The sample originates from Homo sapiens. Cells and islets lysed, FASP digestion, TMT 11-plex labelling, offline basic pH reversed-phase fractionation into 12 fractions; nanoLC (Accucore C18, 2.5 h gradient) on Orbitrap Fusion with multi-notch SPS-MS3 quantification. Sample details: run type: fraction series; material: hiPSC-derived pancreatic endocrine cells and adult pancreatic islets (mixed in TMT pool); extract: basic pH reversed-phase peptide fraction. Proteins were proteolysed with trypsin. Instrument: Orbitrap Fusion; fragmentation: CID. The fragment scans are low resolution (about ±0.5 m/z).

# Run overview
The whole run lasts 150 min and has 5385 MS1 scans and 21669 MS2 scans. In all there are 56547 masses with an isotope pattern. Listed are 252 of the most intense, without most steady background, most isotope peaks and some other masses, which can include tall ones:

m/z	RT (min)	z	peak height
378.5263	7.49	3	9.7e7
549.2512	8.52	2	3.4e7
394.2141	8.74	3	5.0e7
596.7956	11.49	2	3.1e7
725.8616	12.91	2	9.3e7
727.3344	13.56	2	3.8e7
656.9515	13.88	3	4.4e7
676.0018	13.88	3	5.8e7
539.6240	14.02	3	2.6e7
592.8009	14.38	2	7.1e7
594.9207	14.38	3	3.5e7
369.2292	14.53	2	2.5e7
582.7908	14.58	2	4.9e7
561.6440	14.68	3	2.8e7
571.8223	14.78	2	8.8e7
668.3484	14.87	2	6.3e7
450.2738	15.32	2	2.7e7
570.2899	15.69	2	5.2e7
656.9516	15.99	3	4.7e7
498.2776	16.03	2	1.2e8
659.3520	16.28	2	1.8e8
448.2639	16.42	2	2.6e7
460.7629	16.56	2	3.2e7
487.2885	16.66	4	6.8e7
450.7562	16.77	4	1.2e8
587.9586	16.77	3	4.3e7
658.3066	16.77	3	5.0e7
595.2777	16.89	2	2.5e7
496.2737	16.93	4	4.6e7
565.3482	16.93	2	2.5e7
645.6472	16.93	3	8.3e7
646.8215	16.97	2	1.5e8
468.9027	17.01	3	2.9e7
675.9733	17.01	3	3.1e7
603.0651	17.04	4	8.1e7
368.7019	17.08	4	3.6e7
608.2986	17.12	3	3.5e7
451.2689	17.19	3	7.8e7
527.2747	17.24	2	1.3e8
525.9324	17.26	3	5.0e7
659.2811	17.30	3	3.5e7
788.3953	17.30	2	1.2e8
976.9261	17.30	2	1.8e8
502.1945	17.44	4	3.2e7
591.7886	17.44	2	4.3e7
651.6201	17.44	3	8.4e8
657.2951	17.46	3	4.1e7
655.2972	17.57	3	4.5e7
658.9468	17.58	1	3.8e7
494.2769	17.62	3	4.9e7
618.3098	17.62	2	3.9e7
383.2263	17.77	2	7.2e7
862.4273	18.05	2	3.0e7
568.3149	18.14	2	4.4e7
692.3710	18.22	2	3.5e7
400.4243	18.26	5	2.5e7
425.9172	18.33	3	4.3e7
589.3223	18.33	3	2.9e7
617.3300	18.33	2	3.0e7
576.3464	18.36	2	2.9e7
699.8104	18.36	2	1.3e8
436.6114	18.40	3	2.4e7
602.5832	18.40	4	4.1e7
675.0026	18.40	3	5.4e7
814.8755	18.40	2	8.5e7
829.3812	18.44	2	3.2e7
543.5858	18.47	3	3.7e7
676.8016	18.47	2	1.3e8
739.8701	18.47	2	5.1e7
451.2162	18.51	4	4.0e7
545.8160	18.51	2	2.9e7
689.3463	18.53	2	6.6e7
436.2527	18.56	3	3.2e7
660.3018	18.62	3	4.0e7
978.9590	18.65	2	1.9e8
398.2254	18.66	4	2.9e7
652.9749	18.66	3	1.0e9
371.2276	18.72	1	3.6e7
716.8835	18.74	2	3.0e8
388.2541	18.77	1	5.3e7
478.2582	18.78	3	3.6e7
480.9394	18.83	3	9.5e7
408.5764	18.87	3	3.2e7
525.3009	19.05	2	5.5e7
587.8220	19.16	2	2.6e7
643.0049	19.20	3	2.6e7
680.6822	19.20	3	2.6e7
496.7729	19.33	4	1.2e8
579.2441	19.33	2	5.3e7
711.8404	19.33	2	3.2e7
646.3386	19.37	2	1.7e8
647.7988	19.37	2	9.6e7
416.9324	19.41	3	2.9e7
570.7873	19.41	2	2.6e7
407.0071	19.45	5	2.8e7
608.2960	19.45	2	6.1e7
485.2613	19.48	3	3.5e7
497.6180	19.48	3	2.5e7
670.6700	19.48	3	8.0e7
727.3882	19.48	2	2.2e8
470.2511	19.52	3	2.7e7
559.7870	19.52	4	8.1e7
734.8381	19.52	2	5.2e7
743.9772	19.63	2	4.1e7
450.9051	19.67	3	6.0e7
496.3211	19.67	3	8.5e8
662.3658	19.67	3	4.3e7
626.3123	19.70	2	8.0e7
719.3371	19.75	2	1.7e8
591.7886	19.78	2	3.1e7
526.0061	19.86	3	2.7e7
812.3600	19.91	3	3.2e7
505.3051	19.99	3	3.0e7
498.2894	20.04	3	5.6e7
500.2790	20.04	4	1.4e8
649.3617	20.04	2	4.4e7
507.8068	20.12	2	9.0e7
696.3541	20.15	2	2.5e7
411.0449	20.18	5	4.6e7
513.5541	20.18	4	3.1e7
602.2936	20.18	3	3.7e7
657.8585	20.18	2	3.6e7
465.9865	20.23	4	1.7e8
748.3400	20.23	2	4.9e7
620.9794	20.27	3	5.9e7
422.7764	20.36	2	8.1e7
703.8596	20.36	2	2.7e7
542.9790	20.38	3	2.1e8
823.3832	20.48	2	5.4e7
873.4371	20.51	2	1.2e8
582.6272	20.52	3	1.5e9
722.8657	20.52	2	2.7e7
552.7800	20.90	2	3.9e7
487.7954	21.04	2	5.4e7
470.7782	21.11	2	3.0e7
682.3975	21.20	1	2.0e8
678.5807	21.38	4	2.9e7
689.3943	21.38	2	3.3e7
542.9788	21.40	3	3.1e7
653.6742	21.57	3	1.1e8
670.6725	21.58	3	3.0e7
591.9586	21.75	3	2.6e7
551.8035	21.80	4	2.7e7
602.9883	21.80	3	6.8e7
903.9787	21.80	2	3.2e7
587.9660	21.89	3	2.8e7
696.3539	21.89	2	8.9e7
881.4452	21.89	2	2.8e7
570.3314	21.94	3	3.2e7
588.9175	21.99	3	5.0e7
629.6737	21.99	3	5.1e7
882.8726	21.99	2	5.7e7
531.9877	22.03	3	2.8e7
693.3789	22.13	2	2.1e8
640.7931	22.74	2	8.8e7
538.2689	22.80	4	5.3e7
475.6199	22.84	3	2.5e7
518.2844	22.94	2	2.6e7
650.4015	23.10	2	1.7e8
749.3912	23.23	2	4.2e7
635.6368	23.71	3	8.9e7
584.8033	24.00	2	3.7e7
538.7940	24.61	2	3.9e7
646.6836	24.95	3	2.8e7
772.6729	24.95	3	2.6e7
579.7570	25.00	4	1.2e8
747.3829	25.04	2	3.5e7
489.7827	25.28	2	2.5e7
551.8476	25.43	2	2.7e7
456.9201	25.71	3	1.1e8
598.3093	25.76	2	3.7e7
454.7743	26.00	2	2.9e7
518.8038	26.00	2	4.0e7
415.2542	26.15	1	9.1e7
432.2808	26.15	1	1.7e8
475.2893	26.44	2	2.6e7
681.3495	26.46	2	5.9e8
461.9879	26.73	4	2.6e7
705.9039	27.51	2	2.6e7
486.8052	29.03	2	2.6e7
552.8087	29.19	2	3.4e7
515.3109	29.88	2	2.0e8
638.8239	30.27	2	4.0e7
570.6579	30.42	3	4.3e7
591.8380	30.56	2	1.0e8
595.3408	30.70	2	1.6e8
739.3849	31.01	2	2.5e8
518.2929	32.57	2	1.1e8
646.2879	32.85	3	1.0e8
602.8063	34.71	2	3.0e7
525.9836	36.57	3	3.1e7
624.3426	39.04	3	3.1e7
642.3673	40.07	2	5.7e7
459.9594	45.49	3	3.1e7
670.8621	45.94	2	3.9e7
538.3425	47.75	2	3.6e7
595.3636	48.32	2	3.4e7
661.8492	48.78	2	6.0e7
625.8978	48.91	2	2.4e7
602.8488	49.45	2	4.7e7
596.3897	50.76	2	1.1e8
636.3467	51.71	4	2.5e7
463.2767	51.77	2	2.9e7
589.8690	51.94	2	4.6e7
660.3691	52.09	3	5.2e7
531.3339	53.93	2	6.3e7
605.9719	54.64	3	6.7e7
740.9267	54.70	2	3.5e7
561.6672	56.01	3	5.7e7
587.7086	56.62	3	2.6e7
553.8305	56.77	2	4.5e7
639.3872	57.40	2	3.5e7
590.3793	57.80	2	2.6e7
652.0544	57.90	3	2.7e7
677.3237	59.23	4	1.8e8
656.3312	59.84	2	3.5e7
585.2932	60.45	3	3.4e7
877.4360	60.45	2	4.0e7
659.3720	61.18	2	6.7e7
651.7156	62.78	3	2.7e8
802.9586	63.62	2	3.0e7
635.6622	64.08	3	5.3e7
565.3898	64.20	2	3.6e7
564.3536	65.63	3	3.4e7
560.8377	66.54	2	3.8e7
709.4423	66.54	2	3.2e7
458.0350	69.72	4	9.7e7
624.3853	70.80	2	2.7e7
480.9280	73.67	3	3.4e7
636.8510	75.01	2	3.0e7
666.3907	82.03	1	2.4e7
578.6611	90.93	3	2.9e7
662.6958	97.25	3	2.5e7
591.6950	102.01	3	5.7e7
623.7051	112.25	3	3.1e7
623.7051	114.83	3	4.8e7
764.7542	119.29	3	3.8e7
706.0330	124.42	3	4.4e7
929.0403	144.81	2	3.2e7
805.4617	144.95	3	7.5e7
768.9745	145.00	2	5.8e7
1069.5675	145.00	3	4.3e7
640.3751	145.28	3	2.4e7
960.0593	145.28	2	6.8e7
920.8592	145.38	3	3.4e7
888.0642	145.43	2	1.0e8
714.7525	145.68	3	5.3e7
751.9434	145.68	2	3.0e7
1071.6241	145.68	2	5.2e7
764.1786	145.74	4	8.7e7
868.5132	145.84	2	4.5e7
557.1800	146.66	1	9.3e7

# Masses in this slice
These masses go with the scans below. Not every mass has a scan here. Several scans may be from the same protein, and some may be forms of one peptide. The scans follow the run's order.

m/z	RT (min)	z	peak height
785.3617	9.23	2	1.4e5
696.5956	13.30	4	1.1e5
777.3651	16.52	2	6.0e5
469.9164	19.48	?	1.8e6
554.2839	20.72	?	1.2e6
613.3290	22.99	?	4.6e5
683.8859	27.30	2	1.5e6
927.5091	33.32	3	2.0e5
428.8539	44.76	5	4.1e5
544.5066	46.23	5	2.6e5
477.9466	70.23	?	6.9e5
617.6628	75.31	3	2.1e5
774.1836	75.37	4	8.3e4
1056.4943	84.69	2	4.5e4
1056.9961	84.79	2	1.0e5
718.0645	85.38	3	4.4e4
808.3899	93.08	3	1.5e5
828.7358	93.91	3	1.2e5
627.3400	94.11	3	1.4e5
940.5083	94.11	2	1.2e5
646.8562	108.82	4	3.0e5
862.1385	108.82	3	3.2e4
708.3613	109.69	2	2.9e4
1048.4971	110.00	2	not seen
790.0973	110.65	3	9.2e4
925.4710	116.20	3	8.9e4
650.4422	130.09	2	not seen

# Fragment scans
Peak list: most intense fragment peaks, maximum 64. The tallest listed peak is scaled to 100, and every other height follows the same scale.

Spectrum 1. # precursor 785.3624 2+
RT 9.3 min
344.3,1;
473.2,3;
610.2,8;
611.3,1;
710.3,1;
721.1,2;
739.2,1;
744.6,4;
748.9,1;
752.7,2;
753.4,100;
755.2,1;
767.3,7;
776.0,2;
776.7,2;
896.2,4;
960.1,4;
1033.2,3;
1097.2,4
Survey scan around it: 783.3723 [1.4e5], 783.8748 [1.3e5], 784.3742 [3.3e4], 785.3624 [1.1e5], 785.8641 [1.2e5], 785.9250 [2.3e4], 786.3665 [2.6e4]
Ions assigned:
610.2,y5
473.2,b2
960.1,b6
611.3,y5+i
First choice: (+229.16)-NEPQM(+15.99)DSNYAR
Chance of being right: 0.90

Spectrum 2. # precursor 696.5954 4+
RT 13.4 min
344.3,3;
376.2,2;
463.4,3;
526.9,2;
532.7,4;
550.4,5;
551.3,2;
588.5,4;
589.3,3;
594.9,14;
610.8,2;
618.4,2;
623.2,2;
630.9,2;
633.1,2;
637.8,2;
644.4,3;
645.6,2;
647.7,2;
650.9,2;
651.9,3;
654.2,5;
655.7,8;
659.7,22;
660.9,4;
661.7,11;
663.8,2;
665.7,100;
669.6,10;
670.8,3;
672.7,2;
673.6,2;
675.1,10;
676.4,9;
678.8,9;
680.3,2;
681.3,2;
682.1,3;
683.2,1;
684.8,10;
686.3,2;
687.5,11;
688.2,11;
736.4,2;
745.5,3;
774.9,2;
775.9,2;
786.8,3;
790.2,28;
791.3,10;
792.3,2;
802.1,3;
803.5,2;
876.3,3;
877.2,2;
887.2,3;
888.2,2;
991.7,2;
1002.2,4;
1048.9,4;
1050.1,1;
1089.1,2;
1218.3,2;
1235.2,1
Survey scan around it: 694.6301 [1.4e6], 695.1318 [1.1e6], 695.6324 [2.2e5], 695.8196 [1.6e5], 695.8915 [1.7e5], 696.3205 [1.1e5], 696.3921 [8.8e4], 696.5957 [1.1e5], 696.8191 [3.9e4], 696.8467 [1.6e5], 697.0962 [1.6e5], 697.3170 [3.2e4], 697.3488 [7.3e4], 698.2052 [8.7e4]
Ions assigned:
463.4,y2
550.4,y3
687.5,y4
344.3,y4^2
665.7,y16^3
675.1,b4
790.2,b5
1002.2,b7
672.7,b10^2
1048.9,b17^2
594.9,y14^3 or b9^2
659.7,y16-18^3 or y16-17^3
661.7,b16^3 or y10-17^2
669.6,y10^2 or y4-18
551.3,y3+i
791.3,b5+i
First choice: (+229.16)-QTESDPDADRTTLNHADHSSK(+229.16)
Chance of being right: 0.99

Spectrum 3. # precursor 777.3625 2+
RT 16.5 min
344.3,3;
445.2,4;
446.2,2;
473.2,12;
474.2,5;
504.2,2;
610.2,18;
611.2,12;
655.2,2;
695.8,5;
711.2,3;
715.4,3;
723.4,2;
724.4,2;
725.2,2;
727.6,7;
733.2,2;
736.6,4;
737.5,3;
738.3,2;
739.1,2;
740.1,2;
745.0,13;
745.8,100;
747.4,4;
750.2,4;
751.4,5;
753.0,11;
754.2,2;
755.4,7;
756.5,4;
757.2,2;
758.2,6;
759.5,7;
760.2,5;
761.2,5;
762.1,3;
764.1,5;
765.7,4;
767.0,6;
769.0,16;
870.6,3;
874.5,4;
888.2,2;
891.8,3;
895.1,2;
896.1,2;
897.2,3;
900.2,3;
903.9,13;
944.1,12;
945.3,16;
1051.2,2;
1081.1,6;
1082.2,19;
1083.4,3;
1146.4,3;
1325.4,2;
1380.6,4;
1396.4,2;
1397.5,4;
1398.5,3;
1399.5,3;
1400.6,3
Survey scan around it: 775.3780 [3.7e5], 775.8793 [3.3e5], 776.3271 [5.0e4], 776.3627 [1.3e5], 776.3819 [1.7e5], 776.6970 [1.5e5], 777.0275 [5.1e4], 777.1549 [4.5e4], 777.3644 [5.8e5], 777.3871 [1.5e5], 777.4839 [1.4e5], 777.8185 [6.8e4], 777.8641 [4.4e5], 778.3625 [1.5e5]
Relative to scan 1, this peptide measures about 16.00 Da lighter. Recurring here: that scan's b2 and y5. Moved by the same mass: that scan's b6 to 944.1.
Ions assigned:
610.2,y5
725.2,y6
473.2,b2
944.1,b6
445.2,a2
First choice: (+229.16)-NEPQMDSNYAR
Chance of being right: 0.90

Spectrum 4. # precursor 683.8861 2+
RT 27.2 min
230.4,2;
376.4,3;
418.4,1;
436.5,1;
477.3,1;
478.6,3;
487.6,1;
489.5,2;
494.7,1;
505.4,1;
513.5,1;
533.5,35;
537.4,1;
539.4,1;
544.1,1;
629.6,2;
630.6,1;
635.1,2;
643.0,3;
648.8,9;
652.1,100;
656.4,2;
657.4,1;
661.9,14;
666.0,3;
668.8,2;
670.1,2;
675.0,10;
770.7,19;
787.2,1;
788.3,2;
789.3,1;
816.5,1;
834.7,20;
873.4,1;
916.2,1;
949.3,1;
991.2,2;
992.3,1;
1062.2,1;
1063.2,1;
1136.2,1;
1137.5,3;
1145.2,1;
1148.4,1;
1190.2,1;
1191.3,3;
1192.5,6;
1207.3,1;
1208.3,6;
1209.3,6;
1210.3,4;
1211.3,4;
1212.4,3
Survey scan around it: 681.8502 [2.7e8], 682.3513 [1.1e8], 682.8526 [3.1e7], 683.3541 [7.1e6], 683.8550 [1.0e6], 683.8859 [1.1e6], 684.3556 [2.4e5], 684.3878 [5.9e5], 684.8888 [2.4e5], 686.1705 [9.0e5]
Ions assigned:
376.4,y1
834.7,y5
533.5,b3
675.0,precursor-18^2
First choice: (+229.16)-STDPTM(+15.99)IK(+229.16)
Chance of being right: 0.98

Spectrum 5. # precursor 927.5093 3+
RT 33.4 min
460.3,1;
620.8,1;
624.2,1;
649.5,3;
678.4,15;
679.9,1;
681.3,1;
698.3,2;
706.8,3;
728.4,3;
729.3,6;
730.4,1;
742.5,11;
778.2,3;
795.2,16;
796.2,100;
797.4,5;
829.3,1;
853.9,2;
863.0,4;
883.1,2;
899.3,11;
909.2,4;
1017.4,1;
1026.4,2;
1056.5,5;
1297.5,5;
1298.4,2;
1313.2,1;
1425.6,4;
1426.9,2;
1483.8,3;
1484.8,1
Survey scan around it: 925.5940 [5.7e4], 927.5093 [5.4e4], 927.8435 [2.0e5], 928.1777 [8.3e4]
Ions assigned:
729.3,y5
1056.5,y8
649.5,y11^2
1425.6,y13
678.4,b8^2
706.8,b9^2
1483.8,b10
742.5,b10^2
863.0,b13^2
1026.4,b16^2
853.9,b13-18^2
730.4,y5+i
1484.8,b10+i
First choice: (+229.16)-NQK(+229.16)PSQVN(+0.98)GAPGSPTEPAGQK(+229.16)
Chance of being right: 0.85

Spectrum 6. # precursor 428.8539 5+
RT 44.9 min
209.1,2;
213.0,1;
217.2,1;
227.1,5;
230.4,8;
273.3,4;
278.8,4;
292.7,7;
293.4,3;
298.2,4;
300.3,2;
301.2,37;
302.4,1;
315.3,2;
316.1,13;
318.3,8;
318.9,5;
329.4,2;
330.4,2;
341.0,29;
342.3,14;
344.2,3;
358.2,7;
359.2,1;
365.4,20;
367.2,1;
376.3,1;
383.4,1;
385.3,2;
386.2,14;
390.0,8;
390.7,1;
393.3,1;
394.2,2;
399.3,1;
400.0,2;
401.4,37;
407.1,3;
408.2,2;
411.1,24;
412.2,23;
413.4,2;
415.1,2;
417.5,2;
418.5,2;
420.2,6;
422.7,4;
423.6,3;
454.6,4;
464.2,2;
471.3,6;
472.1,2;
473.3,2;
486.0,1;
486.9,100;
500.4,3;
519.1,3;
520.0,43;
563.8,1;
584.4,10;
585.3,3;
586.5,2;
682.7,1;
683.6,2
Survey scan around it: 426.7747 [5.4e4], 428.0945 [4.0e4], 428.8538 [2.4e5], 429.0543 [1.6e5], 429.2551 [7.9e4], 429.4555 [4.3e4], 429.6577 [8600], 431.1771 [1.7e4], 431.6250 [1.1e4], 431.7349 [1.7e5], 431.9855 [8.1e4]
Ions assigned: none made
First choice: no peptide assigned

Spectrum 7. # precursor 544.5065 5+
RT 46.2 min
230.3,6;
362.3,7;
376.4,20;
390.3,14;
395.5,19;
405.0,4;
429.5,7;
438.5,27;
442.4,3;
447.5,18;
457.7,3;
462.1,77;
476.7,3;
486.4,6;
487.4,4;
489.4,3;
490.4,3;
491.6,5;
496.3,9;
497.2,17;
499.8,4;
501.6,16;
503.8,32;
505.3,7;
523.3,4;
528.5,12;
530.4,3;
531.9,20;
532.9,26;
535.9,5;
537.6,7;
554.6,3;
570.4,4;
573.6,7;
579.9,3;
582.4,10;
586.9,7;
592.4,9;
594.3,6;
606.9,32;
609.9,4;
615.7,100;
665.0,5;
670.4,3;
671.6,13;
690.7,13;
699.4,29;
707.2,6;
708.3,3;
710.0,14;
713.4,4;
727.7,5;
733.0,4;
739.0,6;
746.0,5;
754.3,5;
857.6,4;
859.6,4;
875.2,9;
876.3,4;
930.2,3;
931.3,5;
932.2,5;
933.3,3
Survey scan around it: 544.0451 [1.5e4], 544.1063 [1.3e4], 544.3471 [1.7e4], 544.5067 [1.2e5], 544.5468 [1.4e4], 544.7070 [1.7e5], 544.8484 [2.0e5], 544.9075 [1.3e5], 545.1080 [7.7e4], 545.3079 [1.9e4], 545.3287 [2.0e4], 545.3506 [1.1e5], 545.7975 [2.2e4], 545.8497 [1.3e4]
Ions assigned:
376.4,y1
505.3,y2
592.4,y3
875.2,y6
438.5,y6^2
690.7,y8^2
859.6,y11^2
442.4,b2
501.6,b7^2
670.4,b10^2
447.5,b10^3
496.3,b11^3
615.7,b12^3
671.6,b14^3
710.0,b15^3
699.4,a5
876.3,y6+i
First choice: (+229.16)-VLPGMHHPIQM(+15.99)K(+229.16)PADSEK(+229.16)
Chance of being right: 0.98

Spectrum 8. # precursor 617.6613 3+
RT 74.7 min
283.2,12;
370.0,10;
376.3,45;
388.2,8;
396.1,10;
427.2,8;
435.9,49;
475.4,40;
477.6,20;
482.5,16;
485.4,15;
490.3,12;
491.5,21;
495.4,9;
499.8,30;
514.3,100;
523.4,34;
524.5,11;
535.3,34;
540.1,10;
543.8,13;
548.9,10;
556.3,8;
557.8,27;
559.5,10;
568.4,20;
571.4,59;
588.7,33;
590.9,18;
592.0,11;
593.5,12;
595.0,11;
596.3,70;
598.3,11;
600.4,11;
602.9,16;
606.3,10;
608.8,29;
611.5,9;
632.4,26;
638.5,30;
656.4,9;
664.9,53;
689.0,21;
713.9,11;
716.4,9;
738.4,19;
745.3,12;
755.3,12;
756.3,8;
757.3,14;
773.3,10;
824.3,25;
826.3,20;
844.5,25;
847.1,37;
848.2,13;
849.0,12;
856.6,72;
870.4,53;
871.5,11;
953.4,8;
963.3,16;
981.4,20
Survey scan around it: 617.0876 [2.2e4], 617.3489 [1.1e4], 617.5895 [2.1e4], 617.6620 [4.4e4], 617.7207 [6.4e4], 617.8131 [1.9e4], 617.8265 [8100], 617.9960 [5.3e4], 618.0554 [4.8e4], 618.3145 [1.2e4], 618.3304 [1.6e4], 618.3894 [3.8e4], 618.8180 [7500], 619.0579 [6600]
Ions assigned:
376.3,y1
523.4,y2
638.5,y3
514.3,b6^2
557.8,b7^2
664.9,b9^2
738.4,b10^2
524.5,y2+i
First choice: (+229.16)-RDFTYDSVDFK(+229.16)
Chance of being right: 0.98

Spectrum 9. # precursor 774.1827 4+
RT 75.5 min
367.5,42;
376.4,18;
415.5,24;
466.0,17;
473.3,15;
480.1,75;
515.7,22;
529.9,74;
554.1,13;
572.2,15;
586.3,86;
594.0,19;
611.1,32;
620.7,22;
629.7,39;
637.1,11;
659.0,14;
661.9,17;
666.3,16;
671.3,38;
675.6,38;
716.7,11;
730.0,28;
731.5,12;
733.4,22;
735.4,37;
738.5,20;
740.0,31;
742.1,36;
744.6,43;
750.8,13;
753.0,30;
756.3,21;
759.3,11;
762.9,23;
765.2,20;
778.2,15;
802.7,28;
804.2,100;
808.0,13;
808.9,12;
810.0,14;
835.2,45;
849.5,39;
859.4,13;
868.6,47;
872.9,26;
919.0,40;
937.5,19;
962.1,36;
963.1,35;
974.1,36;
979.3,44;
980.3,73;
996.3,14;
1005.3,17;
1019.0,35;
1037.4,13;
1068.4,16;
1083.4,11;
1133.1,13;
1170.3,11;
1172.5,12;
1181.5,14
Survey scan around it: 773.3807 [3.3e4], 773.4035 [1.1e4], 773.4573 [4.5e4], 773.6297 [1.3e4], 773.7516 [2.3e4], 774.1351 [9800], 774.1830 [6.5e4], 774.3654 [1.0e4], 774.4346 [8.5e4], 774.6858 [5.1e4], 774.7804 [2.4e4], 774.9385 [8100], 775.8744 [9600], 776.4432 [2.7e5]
Ions assigned:
376.4,y1
733.4,y2
367.5,y2^2
611.1,y7^2
675.6,y8^2
740.0,y9^2
804.2,y11^2
868.6,y12^2
919.0,y13^2
1019.0,y15^2
1068.4,y16^2
1133.1,y17^2
415.5,b3^2
480.1,b4^2
629.7,b7^2
744.6,b9^2
872.9,b12^2
937.5,b13^2
1181.5,b18^2
First choice: (+229.16)-K(+229.16)LEEVLSTEGAEENGNSDK(+229.16)K(+229.16)
Chance of being right: 0.99

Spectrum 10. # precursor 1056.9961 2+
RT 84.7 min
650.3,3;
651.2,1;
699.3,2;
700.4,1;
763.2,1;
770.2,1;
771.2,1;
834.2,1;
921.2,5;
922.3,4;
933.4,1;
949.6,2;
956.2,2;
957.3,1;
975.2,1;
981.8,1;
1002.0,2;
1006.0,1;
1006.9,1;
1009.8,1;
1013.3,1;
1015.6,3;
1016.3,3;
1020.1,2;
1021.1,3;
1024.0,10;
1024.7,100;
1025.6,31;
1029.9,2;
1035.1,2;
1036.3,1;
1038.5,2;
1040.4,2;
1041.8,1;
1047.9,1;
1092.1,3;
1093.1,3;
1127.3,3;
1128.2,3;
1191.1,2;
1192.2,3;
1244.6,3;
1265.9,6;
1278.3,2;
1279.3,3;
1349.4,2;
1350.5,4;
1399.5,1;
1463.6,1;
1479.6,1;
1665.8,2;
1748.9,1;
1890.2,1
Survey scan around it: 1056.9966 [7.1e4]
Ions assigned:
650.3,y6
921.2,y9
1279.3,y12
1350.5,y13
1192.2,b8
651.2,y6+i
First choice: (+229.16)-AM(+15.99)WEAWGN(+0.98)PSSPYSAGR
Chance of being right: 0.45
Alternative assignments: (+229.16)-AM(+15.99)WEAWGNPSSPYSAGR selected as M+1, probability 0.35
Either deamidation, or the instrument picked a heavier isotope.

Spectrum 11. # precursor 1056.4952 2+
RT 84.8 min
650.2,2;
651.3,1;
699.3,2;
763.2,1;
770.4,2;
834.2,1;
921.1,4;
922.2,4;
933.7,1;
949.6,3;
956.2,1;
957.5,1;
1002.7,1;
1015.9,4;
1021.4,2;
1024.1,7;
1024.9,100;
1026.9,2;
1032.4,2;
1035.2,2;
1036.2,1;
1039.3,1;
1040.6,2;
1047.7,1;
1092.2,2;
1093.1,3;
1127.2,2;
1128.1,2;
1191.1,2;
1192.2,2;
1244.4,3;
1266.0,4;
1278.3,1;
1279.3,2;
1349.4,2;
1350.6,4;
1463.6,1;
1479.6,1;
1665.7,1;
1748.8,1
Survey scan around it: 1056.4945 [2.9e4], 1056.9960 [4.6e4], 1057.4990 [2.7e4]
Ions assigned:
921.1,y9
1092.2,y11
1349.4,y13
First choice: (+229.16)-AM(+15.99)WEAWGNPSSPYSAGR
Chance of being right: 0.90

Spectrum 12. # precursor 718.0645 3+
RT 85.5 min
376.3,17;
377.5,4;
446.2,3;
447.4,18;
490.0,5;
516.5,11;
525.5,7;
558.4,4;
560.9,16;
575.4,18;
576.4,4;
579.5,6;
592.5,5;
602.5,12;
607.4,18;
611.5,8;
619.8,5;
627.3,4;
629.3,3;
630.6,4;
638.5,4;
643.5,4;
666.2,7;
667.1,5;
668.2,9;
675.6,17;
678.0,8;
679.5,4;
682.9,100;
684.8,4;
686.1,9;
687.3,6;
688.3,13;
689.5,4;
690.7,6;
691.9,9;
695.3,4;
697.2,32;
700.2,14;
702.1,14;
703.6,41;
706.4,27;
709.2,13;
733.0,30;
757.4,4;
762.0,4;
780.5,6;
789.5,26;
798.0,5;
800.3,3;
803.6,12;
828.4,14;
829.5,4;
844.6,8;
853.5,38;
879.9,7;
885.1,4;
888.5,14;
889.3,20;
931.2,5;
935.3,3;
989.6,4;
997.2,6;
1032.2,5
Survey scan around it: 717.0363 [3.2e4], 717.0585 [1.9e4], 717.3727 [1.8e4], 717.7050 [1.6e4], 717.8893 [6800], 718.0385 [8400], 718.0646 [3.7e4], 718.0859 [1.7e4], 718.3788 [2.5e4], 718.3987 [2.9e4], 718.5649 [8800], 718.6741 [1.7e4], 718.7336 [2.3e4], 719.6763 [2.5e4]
Ions assigned:
376.3,y1
447.4,y2
575.4,y3
803.6,y5
888.5,y14^2
525.5,b7^2
560.9,b8^2
611.5,b9^2
675.6,b10^2
733.0,b11^2
789.5,b12^2
853.5,b13^2
889.3,b14^2
558.4,y3-17
516.5,b7-18^2
602.5,b9-18^2
844.6,b13-18^2
377.5,y1+i
576.4,y3+i
First choice: (+229.16)-FLHTYSAATQDLQAK(+229.16)
Chance of being right: 0.99

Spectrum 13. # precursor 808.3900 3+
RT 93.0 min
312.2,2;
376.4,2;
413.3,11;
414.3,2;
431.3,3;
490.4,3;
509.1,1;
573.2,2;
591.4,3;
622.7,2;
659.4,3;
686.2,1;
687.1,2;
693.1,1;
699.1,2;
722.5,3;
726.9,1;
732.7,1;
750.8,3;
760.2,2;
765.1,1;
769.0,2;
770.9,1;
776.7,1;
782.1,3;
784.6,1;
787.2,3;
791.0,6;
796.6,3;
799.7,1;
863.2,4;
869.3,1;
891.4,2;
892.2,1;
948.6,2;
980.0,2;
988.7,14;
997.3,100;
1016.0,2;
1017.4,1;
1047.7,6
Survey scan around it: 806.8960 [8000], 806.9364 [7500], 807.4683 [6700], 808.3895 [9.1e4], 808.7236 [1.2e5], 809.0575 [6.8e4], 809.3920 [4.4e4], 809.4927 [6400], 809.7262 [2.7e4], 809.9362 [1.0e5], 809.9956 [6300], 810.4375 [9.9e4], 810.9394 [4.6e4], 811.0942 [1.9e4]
Ions assigned:
490.4,y2
591.4,y3
722.5,y4
750.8,y12^2
863.2,y14^2
891.4,y15^2
997.3,y17^2
1047.7,y18^2
431.3,b4
796.6,b8
312.2,b3-18
413.3,b4-18
414.3,b4-18+i
First choice: (+42.01)-ADTTPNGPQGAGAVQFM(+15.99)MTNK(+229.16)
Chance of being right: 0.85
Alternative assignments: (+42.01)-ADTTPNGPQGAGAVQFMM(+15.99)TNK(+229.16), probability 0.10
Localization is not certain.

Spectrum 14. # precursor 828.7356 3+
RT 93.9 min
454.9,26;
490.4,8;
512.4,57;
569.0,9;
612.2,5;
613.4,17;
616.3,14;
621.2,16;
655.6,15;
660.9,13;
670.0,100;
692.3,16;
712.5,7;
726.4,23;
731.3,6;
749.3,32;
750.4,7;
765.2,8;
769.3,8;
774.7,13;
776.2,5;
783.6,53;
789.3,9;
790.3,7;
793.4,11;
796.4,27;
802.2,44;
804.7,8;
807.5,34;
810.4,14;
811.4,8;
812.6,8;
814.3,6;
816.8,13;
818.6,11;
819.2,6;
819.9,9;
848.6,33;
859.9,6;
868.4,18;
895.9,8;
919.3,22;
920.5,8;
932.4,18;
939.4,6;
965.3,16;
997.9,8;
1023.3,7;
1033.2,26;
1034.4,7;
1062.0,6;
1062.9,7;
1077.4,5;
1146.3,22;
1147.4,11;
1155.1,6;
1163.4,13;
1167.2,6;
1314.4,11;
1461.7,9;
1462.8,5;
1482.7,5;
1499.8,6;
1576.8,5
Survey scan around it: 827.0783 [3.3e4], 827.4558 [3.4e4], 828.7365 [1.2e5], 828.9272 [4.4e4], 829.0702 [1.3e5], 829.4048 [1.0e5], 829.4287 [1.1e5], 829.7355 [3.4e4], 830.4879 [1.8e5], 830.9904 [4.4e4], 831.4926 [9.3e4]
Ions assigned:
490.4,y4
621.2,y5
749.3,y6
848.6,y7
919.3,y8
1033.2,y9
1461.7,y13
1576.8,y14
789.3,y14^2
793.4,b4
454.9,b5^2
1023.3,b6
512.4,b6^2
569.0,b7^2
670.0,b9^2
726.4,b10^2
783.6,b11^2
818.6,b12^2
868.4,b13^2
932.4,b14^2
997.9,b15^2
776.2,b4-17
660.9,b9-18^2
765.2,a4
1146.3,y10 or b18-18^2
750.4,y6+i
1034.4,y9+i
1462.8,y13+i
First choice: (+229.16)-RDEYDDLSDLNAVQMESVR
Chance of being right: 0.99

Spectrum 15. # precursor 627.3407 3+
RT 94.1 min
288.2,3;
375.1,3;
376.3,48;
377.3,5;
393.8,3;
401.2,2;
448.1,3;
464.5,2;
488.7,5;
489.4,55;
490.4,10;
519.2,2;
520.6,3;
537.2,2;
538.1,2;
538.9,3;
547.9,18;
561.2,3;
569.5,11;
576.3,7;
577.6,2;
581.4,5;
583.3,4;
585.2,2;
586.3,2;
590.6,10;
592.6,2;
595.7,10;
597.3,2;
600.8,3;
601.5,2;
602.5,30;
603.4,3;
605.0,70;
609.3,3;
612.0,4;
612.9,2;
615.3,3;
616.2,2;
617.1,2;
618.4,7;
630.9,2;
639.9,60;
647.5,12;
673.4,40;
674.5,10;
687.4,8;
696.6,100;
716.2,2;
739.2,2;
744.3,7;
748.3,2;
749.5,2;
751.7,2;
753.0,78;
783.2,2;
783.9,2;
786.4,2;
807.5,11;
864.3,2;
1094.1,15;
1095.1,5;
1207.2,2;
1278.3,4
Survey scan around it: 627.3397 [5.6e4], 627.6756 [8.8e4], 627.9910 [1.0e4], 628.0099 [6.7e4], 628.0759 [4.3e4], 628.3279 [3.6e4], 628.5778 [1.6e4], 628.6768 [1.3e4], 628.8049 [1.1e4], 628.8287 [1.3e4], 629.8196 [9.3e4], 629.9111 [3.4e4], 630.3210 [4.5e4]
Ions assigned:
376.3,y1
489.4,y2
602.5,y3
673.4,y4
576.3,b3
647.5,b4
807.5,b5
547.9,b8^2
639.9,b10^2
696.6,b11^2
753.0,b12^2
538.9,b8-18^2
687.4,b11-18^2
595.7,b9-18^2 or b9-17^2
377.3,y1+i
603.4,y3+i
674.5,y4+i
First choice: (+229.16)-SC(+57.02)VAC(+57.02)GN(+0.98)DIALIK(+229.16)
Chance of being right: 0.98

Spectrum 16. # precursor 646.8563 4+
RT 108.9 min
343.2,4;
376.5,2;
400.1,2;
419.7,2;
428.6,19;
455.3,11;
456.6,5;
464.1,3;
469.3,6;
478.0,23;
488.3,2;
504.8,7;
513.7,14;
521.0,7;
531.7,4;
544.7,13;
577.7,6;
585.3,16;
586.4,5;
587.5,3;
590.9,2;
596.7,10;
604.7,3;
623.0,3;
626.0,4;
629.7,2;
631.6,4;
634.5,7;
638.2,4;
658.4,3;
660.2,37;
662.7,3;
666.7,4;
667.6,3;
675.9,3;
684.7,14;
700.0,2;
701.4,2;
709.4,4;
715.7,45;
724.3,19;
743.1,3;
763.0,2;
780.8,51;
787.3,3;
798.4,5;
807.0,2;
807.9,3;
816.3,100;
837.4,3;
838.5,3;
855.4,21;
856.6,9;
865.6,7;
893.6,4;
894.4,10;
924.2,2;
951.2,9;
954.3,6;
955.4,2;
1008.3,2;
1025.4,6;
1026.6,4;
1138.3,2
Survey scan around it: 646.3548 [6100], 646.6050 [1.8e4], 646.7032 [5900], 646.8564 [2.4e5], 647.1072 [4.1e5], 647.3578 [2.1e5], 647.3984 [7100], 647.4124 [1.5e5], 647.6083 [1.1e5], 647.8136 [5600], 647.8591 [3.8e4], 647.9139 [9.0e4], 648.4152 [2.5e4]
Ions assigned:
658.4,y6
787.3,y7
660.2,y12^2
724.3,y13^2
780.8,y14^2
816.3,y15^2
894.4,y17^2
951.2,y18^2
343.2,b1
585.3,b3
798.4,b5
855.4,b6
954.3,b7
478.0,b7^2
1025.4,b8
837.4,b6-18
586.4,b3+i
955.4,b7+i
First choice: (+229.16)-LLEVNGVALQGAEHHEAVEALR
Chance of being right: 0.99

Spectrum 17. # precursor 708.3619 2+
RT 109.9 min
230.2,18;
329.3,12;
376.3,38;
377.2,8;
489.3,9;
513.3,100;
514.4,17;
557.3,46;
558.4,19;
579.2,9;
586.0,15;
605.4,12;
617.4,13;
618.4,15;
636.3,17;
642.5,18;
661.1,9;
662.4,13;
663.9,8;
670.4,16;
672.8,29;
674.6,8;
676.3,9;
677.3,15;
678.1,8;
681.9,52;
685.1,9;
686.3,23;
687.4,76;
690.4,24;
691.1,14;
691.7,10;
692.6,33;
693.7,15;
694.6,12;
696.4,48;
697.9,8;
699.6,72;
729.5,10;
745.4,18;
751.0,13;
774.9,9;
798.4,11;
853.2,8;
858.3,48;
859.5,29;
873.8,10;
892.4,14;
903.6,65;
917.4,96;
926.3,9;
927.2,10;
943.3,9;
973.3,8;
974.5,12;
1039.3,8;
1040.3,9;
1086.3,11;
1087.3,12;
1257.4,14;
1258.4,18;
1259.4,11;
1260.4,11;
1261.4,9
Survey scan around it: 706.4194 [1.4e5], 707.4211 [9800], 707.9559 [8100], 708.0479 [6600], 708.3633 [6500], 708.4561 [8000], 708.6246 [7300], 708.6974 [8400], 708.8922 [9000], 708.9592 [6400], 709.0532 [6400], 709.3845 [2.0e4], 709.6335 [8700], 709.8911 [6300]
Ions assigned:
974.5,y8
329.3,b1
557.3,b3
676.3,b4-18
699.6,precursor-18^2
558.4,b3+i
First choice: (+229.16)-VLDHAM(+15.99)EAER
Chance of being right: 0.90

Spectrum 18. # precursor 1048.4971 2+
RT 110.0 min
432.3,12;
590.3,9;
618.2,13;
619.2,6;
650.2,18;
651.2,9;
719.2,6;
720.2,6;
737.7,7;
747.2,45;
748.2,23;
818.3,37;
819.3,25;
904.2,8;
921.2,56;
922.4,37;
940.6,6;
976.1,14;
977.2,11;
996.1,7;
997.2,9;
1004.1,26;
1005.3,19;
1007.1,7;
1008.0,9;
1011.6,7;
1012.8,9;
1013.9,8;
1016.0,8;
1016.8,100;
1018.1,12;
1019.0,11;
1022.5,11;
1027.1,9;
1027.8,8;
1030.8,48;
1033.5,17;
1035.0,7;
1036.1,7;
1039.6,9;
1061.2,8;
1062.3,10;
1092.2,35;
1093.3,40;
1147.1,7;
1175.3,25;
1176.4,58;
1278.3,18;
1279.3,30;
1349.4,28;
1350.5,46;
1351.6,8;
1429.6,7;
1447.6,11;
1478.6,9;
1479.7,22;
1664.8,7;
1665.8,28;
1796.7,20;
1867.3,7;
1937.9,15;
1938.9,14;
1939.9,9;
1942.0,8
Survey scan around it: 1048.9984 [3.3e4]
Compared with scan 11, this peptide measures about 16.00 Da lighter. The peaks in common include that scan's y9, y11 and y13.
Ions assigned:
650.2,y6
921.2,y9
1092.2,y11
1278.3,y12
1349.4,y13
1478.6,y14
432.3,b2
618.2,b3
747.2,b4
818.3,b5
1004.1,b6
1061.2,b7
1175.3,b8
720.2,y7-17
904.2,y9-17
1018.1,y10-17
1429.6,b11-17
590.3,a3
1033.5,a7
1039.6,precursor-18^2
619.2,b3+i
651.2,y6+i
748.2,b4+i
819.3,b5+i
922.4,y9+i
1005.3,b6+i
First choice: (+229.16)-AMWEAWGNPSSPYSAGR
Chance of being right: 0.99

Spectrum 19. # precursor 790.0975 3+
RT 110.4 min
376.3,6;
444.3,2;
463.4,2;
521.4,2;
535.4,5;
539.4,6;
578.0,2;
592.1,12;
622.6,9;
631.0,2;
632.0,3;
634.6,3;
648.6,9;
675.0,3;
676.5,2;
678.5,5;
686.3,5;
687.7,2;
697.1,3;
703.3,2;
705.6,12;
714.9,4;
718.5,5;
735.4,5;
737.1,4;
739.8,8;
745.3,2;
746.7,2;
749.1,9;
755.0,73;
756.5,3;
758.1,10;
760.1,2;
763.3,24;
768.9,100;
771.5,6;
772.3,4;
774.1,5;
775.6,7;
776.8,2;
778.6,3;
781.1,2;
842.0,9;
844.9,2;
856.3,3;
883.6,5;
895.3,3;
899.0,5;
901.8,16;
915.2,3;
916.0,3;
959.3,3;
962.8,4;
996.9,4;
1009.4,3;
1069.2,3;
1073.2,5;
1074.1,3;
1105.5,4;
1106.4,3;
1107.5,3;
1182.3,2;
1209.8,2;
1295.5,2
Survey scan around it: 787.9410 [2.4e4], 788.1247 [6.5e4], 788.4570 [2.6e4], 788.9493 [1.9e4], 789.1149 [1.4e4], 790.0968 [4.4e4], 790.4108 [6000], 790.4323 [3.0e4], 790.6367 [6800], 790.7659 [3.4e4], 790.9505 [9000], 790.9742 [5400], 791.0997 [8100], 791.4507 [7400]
Ions assigned:
376.3,y1
539.4,y2
686.3,y3
444.3,b2
535.4,b8^2
592.1,b9^2
648.6,b10^2
705.6,b11^2
842.0,b13^2
First choice: (+229.16)-VDREGSPVLLNC(+57.02)LM(+15.99)YK(+229.16)
Chance of being right: 0.99

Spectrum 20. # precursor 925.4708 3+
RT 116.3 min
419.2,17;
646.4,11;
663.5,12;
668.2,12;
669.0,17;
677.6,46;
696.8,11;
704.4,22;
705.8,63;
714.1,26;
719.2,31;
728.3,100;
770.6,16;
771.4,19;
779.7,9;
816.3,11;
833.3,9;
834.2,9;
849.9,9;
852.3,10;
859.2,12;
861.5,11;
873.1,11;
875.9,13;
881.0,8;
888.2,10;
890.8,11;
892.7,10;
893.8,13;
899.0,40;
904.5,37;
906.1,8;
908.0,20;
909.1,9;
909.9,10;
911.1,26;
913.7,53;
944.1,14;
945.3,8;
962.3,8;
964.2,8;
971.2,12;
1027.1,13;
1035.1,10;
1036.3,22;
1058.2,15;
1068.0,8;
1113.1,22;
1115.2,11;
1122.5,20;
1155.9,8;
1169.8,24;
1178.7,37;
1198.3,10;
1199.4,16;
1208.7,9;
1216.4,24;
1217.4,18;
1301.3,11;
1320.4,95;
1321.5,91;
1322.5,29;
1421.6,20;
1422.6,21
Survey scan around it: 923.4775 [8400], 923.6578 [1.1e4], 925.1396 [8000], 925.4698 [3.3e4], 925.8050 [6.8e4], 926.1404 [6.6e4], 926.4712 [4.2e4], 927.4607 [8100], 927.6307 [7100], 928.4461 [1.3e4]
Ions assigned:
419.2,y3
704.4,y6
833.3,y7
1320.4,y12
1421.6,y13
779.7,y14^2
859.2,y16^2
1208.7,y23^2
677.6,b11^2
728.3,b12^2
906.1,b16^2
1122.5,b20^2
1178.7,b21^2
861.5,b15-18^2
1027.1,b18-18^2
1113.1,b20-18^2
816.3,b6 or y7-17
1036.3,y19^2 or b18^2
1321.5,y12+i
1422.6,y13+i
First choice: (+229.16)-ESIGSLQNGTHTPSTAMETAIPFR
Chance of being right: 0.99

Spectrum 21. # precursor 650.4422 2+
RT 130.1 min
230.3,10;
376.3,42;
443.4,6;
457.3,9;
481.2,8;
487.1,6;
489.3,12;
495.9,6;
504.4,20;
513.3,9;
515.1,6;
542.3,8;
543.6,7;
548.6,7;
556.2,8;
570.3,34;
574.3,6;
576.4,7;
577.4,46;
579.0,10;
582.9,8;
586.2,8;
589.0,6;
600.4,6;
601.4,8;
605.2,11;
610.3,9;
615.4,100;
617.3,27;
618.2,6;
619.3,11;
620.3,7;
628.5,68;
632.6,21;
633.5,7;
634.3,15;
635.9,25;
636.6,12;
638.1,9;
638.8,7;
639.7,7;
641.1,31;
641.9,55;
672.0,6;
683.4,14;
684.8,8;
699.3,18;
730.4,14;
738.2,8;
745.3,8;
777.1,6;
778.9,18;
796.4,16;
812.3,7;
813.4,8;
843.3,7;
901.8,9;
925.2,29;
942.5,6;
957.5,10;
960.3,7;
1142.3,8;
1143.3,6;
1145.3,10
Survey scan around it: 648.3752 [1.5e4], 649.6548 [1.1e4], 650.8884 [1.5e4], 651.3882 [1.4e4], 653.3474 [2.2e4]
Ions assigned:
376.3,y1
504.4,y2
617.3,y3
730.4,y4
957.5,y6
457.3,b2
570.3,b3
683.4,b4
796.4,b5
600.4,y3-17
542.3,a3
641.1,precursor-18^2
618.2,y3+i
First choice: (+229.16)-LNLILQK(+229.16)
Chance of being right: 0.98

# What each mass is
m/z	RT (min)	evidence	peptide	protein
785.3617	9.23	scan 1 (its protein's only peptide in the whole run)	(+229.16)-NEPQM(+15.99)DSNYAR	MRTFB (rests on one peptide)
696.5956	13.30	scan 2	(+229.16)-QTESDPDADRTTLNHADHSSK(+229.16)	EHBP1
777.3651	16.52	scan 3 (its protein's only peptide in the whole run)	(+229.16)-NEPQMDSNYAR	MRTFB (rests on one peptide)
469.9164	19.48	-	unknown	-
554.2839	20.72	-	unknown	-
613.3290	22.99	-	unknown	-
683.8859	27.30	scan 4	(+229.16)-STDPTM(+15.99)IK(+229.16)	AP3B1
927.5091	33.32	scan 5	(+229.16)-NQK(+229.16)PSQVN(+0.98)GAPGSPTEPAGQK(+229.16)	MYBBP1A
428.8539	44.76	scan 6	unknown	-
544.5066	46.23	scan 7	(+229.16)-VLPGMHHPIQM(+15.99)K(+229.16)PADSEK(+229.16)	CELF1
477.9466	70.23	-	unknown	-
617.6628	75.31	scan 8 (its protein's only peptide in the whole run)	(+229.16)-RDFTYDSVDFK(+229.16)	MGAM (rests on one peptide)
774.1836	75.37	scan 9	(+229.16)-K(+229.16)LEEVLSTEGAEENGNSDK(+229.16)K(+229.16)	PPM1G
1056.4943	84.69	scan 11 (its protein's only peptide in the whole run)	(+229.16)-AM(+15.99)WEAWGNPSSPYSAGR	SCLY (rests on one peptide)
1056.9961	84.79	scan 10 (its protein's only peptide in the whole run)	(+229.16)-AM(+15.99)WEAWGN(+0.98)PSSPYSAGR (only a guess)	SCLY, if the peptide is right (rests on one peptide)
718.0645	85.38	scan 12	(+229.16)-FLHTYSAATQDLQAK(+229.16)	PIGO
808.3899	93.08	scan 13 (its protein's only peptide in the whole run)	(+42.01)-ADTTPNGPQGAGAVQFM(+15.99)MTNK(+229.16) (site uncertain)	TMEM33 (rests on one peptide)
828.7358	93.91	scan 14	(+229.16)-RDEYDDLSDLNAVQMESVR	PGRMC2
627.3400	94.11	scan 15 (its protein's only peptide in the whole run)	(+229.16)-SC(+57.02)VAC(+57.02)GN(+0.98)DIALIK(+229.16)	CELA3A (or a close relative) (rests on one peptide)
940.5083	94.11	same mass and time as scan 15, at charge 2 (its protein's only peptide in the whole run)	(+229.16)-SC(+57.02)VAC(+57.02)GN(+0.98)DIALIK(+229.16)	CELA3A (or a close relative) (rests on one peptide)
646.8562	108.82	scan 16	(+229.16)-LLEVNGVALQGAEHHEAVEALR	SCRIB
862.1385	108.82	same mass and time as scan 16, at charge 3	(+229.16)-LLEVNGVALQGAEHHEAVEALR	SCRIB
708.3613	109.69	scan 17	(+229.16)-VLDHAM(+15.99)EAER	SPTBN2
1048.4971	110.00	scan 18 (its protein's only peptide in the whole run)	(+229.16)-AMWEAWGNPSSPYSAGR	SCLY (rests on one peptide)
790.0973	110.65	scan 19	(+229.16)-VDREGSPVLLNC(+57.02)LM(+15.99)YK(+229.16)	STT3A
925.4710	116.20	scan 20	(+229.16)-ESIGSLQNGTHTPSTAMETAIPFR	MTPAP
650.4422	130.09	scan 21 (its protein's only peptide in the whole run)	(+229.16)-LNLILQK(+229.16)	KIAA0930 (or a close relative) (rests on one peptide)